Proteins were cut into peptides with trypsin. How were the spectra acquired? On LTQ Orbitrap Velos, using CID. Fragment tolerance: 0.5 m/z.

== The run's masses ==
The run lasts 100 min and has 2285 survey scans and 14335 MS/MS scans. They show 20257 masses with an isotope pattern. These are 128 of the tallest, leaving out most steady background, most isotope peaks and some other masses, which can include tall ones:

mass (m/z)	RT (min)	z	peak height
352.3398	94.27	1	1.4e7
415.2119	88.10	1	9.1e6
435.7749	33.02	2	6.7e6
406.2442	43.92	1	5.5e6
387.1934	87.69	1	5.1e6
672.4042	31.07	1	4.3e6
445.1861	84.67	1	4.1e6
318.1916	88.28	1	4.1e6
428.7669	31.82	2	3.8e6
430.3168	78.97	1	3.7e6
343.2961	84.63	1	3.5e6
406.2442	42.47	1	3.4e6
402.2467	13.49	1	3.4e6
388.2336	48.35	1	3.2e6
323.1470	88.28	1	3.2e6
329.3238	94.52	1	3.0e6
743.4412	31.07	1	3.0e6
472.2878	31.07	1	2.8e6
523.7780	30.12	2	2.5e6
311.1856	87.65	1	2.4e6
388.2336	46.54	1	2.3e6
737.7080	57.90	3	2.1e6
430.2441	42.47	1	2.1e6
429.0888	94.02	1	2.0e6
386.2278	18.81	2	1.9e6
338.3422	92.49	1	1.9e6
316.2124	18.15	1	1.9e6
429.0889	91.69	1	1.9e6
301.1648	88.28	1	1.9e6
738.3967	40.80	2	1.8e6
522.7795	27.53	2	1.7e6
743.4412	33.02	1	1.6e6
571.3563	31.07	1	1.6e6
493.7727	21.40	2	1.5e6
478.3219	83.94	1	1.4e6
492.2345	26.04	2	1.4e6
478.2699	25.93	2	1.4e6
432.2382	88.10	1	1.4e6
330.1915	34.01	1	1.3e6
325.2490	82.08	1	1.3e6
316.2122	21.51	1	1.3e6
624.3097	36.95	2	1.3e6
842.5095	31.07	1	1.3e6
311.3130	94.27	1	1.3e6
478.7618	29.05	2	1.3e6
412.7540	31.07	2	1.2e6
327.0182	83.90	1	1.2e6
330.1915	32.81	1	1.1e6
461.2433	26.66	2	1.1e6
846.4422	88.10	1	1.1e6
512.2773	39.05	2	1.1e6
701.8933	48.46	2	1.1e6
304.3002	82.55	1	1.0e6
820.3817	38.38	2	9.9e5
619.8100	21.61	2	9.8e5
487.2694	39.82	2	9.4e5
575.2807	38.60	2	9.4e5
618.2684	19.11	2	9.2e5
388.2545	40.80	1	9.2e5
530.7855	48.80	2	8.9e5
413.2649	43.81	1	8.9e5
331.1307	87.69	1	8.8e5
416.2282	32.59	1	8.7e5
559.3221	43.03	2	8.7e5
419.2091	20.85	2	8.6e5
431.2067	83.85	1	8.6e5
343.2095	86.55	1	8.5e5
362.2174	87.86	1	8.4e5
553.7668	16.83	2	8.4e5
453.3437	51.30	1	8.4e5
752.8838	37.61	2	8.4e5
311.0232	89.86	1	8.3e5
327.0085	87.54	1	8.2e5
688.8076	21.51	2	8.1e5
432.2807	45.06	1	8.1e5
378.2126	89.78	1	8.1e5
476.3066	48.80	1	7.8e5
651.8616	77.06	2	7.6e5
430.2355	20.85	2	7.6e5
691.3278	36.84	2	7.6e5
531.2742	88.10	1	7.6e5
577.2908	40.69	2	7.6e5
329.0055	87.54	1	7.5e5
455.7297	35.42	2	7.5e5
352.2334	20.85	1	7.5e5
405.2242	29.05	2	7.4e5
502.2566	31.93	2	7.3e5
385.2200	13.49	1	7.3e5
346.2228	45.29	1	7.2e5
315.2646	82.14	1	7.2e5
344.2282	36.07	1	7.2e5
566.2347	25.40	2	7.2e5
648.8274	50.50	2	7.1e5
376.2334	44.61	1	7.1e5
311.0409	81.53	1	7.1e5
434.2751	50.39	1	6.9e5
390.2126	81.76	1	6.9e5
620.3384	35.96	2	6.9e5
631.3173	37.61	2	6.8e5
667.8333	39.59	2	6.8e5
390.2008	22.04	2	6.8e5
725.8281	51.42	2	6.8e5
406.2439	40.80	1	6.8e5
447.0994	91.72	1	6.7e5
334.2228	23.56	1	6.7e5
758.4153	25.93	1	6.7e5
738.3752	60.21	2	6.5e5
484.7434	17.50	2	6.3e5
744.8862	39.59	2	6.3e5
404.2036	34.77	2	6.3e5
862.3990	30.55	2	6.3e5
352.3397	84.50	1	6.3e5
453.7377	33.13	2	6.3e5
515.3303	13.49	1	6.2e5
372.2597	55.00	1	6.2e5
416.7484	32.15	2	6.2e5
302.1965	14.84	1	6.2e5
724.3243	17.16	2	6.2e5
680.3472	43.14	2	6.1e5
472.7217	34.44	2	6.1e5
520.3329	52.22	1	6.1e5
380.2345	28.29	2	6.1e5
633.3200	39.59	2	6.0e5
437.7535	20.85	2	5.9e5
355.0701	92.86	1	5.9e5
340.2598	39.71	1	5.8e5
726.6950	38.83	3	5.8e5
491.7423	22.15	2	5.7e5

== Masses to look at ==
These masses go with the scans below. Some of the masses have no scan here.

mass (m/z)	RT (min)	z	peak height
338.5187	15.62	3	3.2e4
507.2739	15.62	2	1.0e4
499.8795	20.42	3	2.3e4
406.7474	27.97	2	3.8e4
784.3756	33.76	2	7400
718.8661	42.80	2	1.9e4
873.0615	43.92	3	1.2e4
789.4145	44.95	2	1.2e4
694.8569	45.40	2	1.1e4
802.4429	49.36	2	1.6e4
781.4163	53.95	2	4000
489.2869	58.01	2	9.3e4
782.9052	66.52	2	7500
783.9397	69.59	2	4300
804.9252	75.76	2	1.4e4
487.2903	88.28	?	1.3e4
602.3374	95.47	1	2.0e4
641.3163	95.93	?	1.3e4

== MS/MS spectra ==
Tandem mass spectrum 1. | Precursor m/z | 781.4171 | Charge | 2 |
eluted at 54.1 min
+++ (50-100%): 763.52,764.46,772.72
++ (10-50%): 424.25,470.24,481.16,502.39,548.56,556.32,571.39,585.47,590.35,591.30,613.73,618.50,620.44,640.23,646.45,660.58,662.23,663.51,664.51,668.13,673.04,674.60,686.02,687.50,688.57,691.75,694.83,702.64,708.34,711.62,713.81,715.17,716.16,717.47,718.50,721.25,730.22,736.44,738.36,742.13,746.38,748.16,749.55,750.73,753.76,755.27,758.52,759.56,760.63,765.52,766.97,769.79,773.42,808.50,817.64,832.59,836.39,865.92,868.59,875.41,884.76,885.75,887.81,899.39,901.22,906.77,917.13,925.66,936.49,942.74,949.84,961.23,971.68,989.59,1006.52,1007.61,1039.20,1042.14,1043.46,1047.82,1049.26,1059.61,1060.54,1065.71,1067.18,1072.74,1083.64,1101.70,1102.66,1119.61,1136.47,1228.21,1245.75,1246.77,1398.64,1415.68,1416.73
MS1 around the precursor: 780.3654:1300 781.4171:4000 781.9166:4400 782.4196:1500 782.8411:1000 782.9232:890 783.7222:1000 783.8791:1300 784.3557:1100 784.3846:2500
Match: DTIIIMTSNAGQGIK - 0.99
Assigned peaks:
ion	m/z
y5	502.39
y9	875.41
y10	1006.52
y11	1119.61
b5	556.32
b9	989.59
b14	1415.68
b10-NH3	1043.46
b14-NH3	1398.64
b6 or y7	687.50
p-H2O²⁺	772.72
y10 M+1	1007.61
b14 M+1	1416.73

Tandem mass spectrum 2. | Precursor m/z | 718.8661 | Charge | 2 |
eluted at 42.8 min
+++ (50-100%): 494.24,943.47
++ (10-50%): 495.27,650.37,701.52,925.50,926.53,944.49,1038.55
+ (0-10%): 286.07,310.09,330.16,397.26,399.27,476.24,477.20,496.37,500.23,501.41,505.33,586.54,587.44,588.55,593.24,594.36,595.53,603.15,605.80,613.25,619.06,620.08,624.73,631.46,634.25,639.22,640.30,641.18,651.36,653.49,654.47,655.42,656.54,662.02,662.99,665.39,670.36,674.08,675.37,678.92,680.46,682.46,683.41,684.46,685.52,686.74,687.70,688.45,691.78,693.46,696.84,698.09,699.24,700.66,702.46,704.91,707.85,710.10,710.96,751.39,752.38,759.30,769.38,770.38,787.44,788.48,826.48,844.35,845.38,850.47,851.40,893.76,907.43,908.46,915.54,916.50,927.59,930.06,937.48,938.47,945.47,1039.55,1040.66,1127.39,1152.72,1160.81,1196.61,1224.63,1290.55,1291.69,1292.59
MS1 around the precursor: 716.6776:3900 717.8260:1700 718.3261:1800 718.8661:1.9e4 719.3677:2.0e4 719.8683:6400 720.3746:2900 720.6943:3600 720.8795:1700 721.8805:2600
Match: GVEITSEAGVPSYK - 0.99
Assigned peaks:
ion	m/z
y2	310.09
y4	494.24
y5	593.24
y6	650.37
y8	850.47
y9	937.48
y10	1038.55
b5	500.23
b6	587.44
b8	787.44
b9	844.35
b10	943.47
y4-H2O	476.24
b8-H2O	769.38
b10-H2O	925.50
a10	915.54
y4 M+1	495.27
b5 M+1	501.41
y5 M+1	594.36
y6 M+1	651.36
b8 M+1	788.48
b9 M+1	845.38
y8 M+1	851.40
b10-H2O M+1	926.53
y9 M+1	938.47
b10 M+1	944.49
y10 M+1	1039.55

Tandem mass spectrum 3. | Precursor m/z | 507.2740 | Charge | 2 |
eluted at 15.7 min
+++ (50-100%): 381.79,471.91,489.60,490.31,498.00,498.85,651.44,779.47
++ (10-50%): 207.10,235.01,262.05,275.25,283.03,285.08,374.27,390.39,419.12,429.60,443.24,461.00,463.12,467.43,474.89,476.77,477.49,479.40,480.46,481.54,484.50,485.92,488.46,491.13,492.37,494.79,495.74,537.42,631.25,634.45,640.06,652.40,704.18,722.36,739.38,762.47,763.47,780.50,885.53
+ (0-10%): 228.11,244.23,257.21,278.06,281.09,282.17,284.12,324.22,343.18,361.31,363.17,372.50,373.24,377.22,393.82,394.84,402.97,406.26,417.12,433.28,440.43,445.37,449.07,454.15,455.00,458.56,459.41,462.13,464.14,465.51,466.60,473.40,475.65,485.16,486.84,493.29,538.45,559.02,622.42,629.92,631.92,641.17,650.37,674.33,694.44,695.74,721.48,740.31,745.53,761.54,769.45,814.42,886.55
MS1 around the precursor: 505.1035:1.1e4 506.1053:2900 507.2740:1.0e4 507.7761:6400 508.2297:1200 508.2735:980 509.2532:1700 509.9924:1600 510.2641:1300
Match: AYQNYVKK - 0.99
Assigned peaks:
ion	m/z
y2	275.25
y3	374.27
y4	537.42
y5	651.44
y6	779.47
y6²⁺	390.39
y7²⁺	471.91
b2	235.01
b3	363.17
b6	739.38
y2-H2O	257.21
y6-NH3	762.47
b6-NH3	722.36
a2	207.10
p-H2O²⁺	498.00
y4 M+1	538.45
y5 M+1	652.40
b6 M+1	740.31
y6-NH3 M+1	763.47
y6 M+1	780.50

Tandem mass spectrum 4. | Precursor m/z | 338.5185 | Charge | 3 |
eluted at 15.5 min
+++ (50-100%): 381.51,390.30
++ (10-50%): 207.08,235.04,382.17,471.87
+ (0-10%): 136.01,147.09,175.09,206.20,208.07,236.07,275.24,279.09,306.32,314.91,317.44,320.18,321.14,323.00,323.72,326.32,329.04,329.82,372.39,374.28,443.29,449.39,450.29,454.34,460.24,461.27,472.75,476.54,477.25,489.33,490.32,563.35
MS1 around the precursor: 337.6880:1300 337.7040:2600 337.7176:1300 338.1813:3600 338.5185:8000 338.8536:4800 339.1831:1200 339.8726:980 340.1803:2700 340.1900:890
The same neutral mass as scan 3, in a different charge state and at about the same time. Shared peaks include scan 3's b2, y6²⁺ and y7²⁺.
Match: AYQNYVKK - 0.99
Assigned peaks:
ion	m/z
y5²⁺	326.32
y6²⁺	390.30
y7²⁺	471.87
y7³⁺	314.91
b2	235.04
y6-NH3²⁺	382.17
a2	207.08
Y immonium	136.01

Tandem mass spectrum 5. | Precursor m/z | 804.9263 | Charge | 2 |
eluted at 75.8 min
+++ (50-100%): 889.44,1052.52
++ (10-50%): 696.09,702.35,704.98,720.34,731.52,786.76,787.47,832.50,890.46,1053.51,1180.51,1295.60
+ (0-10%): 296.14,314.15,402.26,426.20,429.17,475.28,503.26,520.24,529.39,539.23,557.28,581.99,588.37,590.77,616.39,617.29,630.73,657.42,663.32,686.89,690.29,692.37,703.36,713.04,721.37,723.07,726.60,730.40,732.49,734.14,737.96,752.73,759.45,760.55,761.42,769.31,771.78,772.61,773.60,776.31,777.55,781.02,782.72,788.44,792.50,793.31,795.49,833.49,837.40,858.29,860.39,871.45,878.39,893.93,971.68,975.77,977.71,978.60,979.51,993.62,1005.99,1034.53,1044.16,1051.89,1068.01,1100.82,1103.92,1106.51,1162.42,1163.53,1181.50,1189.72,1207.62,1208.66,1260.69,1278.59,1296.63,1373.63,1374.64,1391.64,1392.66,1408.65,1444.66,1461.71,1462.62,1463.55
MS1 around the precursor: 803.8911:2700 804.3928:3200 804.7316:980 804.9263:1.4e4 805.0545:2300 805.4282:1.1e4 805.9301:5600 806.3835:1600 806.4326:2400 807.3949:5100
Match: SLLDQYGTDLTALAK - 0.99
Assigned peaks:
ion	m/z
y4	402.26
y5	503.26
y6	616.39
y7	731.52
y8	832.50
y9	889.44
y10	1052.52
y11	1180.51
y12	1295.60
y13	1408.65
y13²⁺	704.98
b4	429.17
b5	557.28
b6	720.34
b8	878.39
b10	1106.51
b11	1207.62
b12	1278.59
b13	1391.64
y9-H2O	871.45
y10-H2O	1034.53
y11-NH3	1163.53
y13-H2O²⁺	696.09
b3-H2O	296.14
b5-H2O	539.23
b6-H2O	702.35
b8-H2O	860.39
b13-H2O	1373.63
b14-H2O	1444.66
a6	692.37
y6 M+1	617.29
b6 M+1	721.37
y7 M+1	732.49
y8 M+1	833.49
y9 M+1	890.46
y10 M+1	1053.51
y11 M+1	1181.50
b11 M+1	1208.66
y12 M+1	1296.63
b13 M+1	1392.66

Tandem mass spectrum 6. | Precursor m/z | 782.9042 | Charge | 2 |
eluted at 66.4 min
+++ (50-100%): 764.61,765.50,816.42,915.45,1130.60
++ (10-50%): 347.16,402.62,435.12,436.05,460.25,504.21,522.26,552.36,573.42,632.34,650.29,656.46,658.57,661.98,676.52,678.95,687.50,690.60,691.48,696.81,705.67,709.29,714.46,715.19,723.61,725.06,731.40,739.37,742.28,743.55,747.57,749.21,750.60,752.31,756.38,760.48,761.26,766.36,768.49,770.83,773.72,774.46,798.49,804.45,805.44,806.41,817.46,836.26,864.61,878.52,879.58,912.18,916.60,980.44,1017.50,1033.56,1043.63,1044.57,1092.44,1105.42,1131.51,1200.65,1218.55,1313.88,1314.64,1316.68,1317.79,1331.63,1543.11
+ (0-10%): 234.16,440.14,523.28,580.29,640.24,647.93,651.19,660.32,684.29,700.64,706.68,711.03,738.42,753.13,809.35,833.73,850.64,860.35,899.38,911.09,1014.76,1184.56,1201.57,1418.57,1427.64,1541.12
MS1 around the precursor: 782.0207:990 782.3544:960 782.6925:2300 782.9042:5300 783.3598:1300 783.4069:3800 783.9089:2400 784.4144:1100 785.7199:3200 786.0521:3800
Match: M[Oxidation]TWSQVENLILSK - 0.99
Assigned peaks:
ion	m/z
y2	234.16
y3	347.16
y4	460.25
y5	573.42
y6	687.50
y7	816.42
y8	915.45
y9	1043.63
y10	1130.60
y11	1316.68
b3	435.12
b5	650.29
b6	749.21
b9	1105.42
b10	1218.55
b11	1331.63
b12	1418.57
b4-H2O	504.21
b7-H2O	860.35
b11-NH3	1314.64
b4 or y9²⁺	522.26
p-H2O²⁺	773.72
b3 M+1	436.05
b5 M+1	651.19
y7 M+1	817.46
y8 M+1	916.60
y9 M+1	1044.57
y10 M+1	1131.51
y11 M+1	1317.79

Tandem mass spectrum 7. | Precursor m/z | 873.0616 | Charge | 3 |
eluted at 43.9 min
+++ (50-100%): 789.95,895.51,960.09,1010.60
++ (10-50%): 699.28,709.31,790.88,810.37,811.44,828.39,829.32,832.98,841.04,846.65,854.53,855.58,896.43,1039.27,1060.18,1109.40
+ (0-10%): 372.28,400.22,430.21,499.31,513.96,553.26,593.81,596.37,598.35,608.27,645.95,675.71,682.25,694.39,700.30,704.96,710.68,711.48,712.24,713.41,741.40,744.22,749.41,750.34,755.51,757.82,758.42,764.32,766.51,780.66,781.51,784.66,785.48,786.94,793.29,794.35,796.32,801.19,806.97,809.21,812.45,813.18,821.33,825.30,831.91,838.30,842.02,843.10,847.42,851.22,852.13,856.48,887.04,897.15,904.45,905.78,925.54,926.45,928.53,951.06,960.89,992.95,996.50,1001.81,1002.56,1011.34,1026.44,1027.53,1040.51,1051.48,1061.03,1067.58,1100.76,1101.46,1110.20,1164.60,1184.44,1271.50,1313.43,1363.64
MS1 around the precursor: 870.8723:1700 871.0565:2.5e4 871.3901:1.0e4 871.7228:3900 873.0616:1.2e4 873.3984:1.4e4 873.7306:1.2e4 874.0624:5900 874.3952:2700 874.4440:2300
Match: NADVVVTEPNPPENDGPYTEQM[Oxidation]GK - 0.90
Assigned peaks:
ion	m/z
y6	709.31
y9	1026.44
y14²⁺	789.95
y15²⁺	846.65
y16²⁺	895.51
y17²⁺	960.09
y18²⁺	1010.60
y19²⁺	1060.18
y20²⁺	1109.40
b4	400.22
b5	499.31
b6	598.35
b7	699.28
b8	828.39
b9	925.54
b10	1039.27
b8-H2O	810.37
a10	1011.34
b7 M+1	700.30
b8 M+1	829.32
b9 M+1	926.45
y9 M+1	1027.53

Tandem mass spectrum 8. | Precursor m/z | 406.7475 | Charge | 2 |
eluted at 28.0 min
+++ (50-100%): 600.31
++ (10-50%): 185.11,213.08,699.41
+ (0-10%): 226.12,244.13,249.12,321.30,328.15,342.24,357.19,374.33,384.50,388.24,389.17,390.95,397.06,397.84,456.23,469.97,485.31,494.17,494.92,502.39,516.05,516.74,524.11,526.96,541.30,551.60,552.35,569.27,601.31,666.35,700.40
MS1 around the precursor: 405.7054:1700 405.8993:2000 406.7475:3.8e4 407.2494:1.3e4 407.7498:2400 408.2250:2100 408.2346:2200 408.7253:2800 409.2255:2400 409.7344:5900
Match: IVDQIPK - 0.99
Assigned peaks:
ion	m/z
y2	244.13
y4	485.31
y5	600.31
y6	699.41
b2	213.08
b5	569.27
b5-NH3	552.35
a2	185.11
y5 M+1	601.31
y6 M+1	700.40

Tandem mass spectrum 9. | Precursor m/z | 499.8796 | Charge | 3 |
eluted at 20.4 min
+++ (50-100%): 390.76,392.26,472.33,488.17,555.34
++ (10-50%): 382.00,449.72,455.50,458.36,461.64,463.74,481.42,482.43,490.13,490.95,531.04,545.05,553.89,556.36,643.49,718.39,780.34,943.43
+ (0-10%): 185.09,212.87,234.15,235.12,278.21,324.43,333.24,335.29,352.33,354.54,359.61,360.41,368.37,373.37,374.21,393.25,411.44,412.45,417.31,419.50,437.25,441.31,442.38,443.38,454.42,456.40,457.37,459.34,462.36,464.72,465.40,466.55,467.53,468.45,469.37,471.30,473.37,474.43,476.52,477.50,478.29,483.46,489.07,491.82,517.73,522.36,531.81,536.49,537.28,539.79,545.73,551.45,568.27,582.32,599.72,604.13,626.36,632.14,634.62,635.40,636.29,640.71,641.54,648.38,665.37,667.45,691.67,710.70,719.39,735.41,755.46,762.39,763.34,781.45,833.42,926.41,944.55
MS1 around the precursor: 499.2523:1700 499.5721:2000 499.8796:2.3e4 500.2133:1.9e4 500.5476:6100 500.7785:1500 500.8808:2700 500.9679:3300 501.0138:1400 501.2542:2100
Match: DPSHNNDYYGTSK - 0.99
Assigned peaks:
ion	m/z
y2	234.15
y3	335.29
y4	392.26
y5	555.34
y5²⁺	278.21
y6	718.39
y7	833.42
y9²⁺	531.04
y11²⁺	643.49
y12³⁺	461.64
b4	437.25
b6	665.37
b6²⁺	333.24
b7	780.34
b7²⁺	390.76
b8	943.43
b8²⁺	472.33
b9²⁺	553.89
y4-H2O	374.21
y4 M+1	393.25
y5 M+1	556.36
y6 M+1	719.39
b7 M+1	781.45
b8 M+1	944.55

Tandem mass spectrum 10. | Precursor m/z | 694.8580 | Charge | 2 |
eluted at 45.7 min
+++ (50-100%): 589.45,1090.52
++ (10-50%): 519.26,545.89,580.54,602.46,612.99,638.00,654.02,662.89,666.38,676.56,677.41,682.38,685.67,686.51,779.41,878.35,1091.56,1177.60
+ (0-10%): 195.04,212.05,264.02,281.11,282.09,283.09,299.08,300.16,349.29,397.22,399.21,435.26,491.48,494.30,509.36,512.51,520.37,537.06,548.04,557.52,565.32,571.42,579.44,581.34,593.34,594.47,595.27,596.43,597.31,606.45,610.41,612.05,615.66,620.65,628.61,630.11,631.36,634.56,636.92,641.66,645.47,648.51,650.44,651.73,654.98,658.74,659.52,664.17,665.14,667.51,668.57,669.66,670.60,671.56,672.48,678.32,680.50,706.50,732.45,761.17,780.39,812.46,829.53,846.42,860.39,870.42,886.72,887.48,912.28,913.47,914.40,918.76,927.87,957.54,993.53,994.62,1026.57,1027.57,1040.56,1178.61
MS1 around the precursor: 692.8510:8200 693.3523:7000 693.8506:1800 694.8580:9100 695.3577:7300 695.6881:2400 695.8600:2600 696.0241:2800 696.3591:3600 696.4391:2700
Match: NPSPDVIM[Oxidation]GLTTK - 0.99
Assigned peaks:
ion	m/z
y3	349.29
y5	519.26
y6	666.38
y7	779.41
y8	878.35
y9	993.53
y10	1090.52
y10²⁺	545.89
y11	1177.60
y11²⁺	589.45
y12²⁺	638.00
b2	212.05
b3	299.08
b8	870.42
b10	1040.56
y8-H2O	860.39
b2-NH3	195.04
b3-H2O	281.11
b3-NH3	282.09
p-H2O²⁺	685.67
y5 M+1	520.37
y6 M+1	667.51
y7 M+1	780.39
y9 M+1	994.62
y10 M+1	1091.56
y11 M+1	1178.61

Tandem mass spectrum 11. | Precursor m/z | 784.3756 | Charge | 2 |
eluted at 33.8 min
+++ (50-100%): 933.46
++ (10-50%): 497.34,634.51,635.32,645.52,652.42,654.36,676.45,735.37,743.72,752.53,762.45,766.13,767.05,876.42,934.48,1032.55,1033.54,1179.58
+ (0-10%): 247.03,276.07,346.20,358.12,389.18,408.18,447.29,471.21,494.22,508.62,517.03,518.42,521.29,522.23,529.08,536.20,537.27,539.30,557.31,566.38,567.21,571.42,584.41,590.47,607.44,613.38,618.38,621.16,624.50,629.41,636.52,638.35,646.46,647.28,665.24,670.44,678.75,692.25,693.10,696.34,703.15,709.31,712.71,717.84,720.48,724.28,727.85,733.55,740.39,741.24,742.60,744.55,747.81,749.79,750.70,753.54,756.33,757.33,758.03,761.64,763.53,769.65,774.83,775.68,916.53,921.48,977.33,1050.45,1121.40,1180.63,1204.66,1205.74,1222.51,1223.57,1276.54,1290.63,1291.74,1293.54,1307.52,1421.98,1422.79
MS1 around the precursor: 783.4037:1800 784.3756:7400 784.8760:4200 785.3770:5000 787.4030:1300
Match: LFQM[Oxidation]VGNDEATAQK - 0.99
Assigned peaks:
ion	m/z
y3	346.20
y4	447.29
y6	647.28
y7	762.45
y8	876.42
y9	933.46
y10	1032.55
y11	1179.58
y12	1307.52
y12²⁺	654.36
y13²⁺	727.85
b3	389.18
b4	536.20
b5	635.32
b8	921.48
b9	1050.45
b11	1222.51
b12	1293.54
y6-H2O	629.41
y12-NH3	1290.63
y12-H2O²⁺	645.52
b5-NH3	618.38
b11-H2O	1204.66
b12-NH3	1276.54
a5	607.44
p-H2O²⁺	775.68
b5 M+1	636.52
y7 M+1	763.53
y9 M+1	934.48
y10 M+1	1033.54
y11 M+1	1180.63
b11 M+1	1223.57
y12-NH3 M+1	1291.74

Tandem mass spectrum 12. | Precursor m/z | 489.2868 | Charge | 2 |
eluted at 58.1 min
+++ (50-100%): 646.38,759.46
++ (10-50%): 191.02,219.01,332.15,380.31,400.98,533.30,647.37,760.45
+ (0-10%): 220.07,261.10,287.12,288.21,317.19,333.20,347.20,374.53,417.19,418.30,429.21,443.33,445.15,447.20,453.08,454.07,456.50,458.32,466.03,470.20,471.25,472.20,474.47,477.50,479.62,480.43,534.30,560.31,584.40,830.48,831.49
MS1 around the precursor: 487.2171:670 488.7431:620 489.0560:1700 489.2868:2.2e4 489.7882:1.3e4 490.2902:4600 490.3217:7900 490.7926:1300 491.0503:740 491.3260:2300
Match: M[Oxidation]ALLSSVLK - 0.85 or anything else - 0.15
Assigned peaks:
ion	m/z
y5	533.30
y6	646.38
y7	759.46
y7²⁺	380.31
y8	830.48
b2	219.01
b3	332.15
b4	445.15
a2	191.02
a4	417.19
p-H2O²⁺	480.43
y5 M+1	534.30
y6 M+1	647.37
y7 M+1	760.45

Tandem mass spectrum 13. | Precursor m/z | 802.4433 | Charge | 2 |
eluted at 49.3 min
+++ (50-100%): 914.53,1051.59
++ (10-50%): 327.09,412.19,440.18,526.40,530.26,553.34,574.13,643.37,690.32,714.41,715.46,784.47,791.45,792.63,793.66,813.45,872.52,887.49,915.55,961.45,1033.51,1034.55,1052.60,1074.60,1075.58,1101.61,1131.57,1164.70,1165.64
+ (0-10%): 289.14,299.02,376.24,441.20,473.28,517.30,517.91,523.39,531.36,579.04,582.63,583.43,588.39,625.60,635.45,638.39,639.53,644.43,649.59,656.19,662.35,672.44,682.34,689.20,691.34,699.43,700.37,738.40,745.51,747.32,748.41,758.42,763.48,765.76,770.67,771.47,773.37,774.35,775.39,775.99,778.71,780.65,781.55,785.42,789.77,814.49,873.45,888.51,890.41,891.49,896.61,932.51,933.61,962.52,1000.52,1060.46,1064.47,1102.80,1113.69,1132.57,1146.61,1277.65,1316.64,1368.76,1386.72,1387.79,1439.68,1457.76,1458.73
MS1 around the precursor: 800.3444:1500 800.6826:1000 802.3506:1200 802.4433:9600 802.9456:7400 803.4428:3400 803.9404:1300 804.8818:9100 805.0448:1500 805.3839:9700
Match: [Gln->pyro-Glu]-QSGAIIHTVALGPSAAK - 0.99
Assigned peaks:
ion	m/z
y3	289.14
y4	376.24
y5	473.28
y6	530.26
y7	643.37
y8	714.41
y9	813.45
y10	914.53
y11	1051.59
y11²⁺	526.40
y12	1164.70
y13	1277.65
b4	327.09
b5	440.18
b6	553.34
b7	690.32
b8	791.45
b9	890.41
b10	961.45
b11	1074.60
b12	1131.57
b15	1386.72
b16	1457.76
y11-H2O	1033.51
y11-H2O²⁺	517.30
y12-H2O	1146.61
b7-H2O	672.44
b8-H2O	773.37
b9-H2O	872.52
b15-H2O	1368.76
b16-H2O	1439.68
a4	299.02
a5	412.19
a7	662.35
p-H2O²⁺	793.66
b5 M+1	441.20
y6 M+1	531.36
y7 M+1	644.43
b7 M+1	691.34
y8 M+1	715.46
y9 M+1	814.49
b9 M+1	891.49
y10 M+1	915.55
b10 M+1	962.52
y11 M+1	1052.60
b11 M+1	1075.58
b12 M+1	1132.57
y12 M+1	1165.64
b16 M+1	1458.73

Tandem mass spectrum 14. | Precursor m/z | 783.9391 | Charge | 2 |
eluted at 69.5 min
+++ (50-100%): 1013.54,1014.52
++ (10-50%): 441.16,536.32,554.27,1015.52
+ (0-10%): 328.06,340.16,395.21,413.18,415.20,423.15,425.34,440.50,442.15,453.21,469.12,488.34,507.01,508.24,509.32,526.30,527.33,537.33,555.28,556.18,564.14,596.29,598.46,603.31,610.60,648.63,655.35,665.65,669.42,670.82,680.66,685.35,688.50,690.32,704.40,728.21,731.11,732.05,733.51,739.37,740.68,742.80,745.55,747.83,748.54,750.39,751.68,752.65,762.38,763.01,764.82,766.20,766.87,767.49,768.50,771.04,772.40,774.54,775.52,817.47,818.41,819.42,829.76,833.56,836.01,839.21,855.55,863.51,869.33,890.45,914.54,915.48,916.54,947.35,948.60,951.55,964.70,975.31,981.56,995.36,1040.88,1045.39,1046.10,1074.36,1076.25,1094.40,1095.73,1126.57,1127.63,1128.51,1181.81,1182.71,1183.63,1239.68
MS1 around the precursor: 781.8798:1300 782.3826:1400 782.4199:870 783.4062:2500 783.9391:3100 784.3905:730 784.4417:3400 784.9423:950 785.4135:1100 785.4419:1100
Match: TPELIPVLTDEAIR - 0.99
Assigned peaks:
ion	m/z
y7	817.47
y9	1013.54
y10	1126.57
b3	328.06
b4	441.16
b5	554.27
b7	750.39
b8	863.51
b4-H2O	423.15
b5-H2O	536.32
a5	526.30
b4 M+1	442.15
b5-H2O M+1	537.33
b5 M+1	555.28
y7 M+1	818.41
y9 M+1	1014.52
y10 M+1	1127.63

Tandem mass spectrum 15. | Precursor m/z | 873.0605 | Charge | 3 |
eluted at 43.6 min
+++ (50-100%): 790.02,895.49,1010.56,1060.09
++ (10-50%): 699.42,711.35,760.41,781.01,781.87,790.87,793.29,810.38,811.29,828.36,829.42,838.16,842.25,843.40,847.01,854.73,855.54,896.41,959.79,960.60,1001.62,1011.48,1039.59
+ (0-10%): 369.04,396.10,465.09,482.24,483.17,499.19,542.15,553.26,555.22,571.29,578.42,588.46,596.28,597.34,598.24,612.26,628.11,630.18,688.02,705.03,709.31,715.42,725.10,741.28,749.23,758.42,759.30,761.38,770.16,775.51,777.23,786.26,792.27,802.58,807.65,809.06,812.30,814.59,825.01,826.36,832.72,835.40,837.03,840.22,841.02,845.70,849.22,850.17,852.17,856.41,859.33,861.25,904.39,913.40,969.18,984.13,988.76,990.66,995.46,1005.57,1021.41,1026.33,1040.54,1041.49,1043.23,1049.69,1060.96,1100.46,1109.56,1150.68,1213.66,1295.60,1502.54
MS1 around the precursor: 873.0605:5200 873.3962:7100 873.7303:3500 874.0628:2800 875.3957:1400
Same precursor as scan 7 and at about the same time. Recurring here: that scan's y6, y14²⁺, y15²⁺, y16²⁺, y17²⁺, y18²⁺, y19²⁺ and y20²⁺.
Match: NADVVVTEPNPPENDGPYTEQM[Oxidation]GK - 0.99
Assigned peaks:
ion	m/z
y6	709.31
y13²⁺	741.28
y14²⁺	790.02
y15²⁺	847.01
y16²⁺	895.49
y17²⁺	959.79
y18²⁺	1010.56
y19²⁺	1060.09
y20²⁺	1109.56
b5	499.19
b6	598.24
b7	699.42
b8	828.36
b10	1039.59
y14-H2O²⁺	781.01
y18-H2O²⁺	1001.62
b5-NH3	482.24
b8-H2O	810.38
b8 M+1	829.42
b10 M+1	1040.54

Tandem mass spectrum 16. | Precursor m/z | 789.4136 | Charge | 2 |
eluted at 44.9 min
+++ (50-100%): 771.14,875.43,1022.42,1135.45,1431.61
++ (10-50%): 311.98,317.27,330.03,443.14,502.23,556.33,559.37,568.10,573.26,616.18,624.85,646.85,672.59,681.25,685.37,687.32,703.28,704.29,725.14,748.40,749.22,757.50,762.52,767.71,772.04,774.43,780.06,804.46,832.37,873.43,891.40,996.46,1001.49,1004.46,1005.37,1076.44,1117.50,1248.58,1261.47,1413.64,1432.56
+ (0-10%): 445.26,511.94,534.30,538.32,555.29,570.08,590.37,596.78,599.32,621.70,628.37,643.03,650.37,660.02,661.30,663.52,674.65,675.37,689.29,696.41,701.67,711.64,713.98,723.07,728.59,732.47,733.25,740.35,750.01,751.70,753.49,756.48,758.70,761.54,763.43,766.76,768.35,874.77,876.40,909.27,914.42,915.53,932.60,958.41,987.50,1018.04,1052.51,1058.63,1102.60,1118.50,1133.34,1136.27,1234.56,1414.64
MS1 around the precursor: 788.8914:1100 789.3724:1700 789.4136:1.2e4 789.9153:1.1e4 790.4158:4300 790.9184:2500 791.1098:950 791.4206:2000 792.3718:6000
Relative to scan 1, the neutral mass is about 15.99 Da heavier. The peaks in common include scan 1's b5, y5 and y9. Moved by the same mass: that scan's b14 to 1431.61, y10 to 1022.42, y11 to 1135.45.
Match: DTIIIM[Oxidation]TSNAGQGIK - 0.99
Assigned peaks:
ion	m/z
y3	317.27
y4	445.26
y5	502.23
y6	573.26
y7	687.32
y8	774.43
y9	875.43
y10	1022.42
y11	1135.45
y12	1248.58
y12²⁺	624.85
y13²⁺	681.25
b3	330.03
b4	443.14
b5	556.33
b6	703.28
b7	804.46
b8	891.40
b10	1076.44
b11	1133.34
b12	1261.47
b14	1431.61
y6-H2O	555.29
y11-H2O	1117.50
b5-H2O	538.32
b6-H2O	685.37
b8-H2O	873.43
b9-H2O	987.50
b14-H2O	1413.64
a6	675.37
y9 M+1	876.40
y11 M+1	1136.27
b14 M+1	1432.56

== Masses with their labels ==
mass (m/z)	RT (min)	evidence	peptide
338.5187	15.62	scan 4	AYQNYVKK
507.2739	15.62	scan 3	AYQNYVKK
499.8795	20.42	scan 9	DPSHNNDYYGTSK
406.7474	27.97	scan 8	IVDQIPK
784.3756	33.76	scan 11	LFQM[Oxidation]VGNDEATAQK
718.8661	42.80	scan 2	GVEITSEAGVPSYK
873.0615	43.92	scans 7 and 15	NADVVVTEPNPPENDGPYTEQM[Oxidation]GK
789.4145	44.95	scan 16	DTIIIM[Oxidation]TSNAGQGIK
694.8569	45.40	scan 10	NPSPDVIM[Oxidation]GLTTK
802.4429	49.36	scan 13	[Gln->pyro-Glu]-QSGAIIHTVALGPSAAK
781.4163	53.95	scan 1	DTIIIMTSNAGQGIK
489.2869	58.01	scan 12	M[Oxidation]ALLSSVLK
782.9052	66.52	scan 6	M[Oxidation]TWSQVENLILSK
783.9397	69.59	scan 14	TPELIPVLTDEAIR
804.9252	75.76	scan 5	SLLDQYGTDLTALAK
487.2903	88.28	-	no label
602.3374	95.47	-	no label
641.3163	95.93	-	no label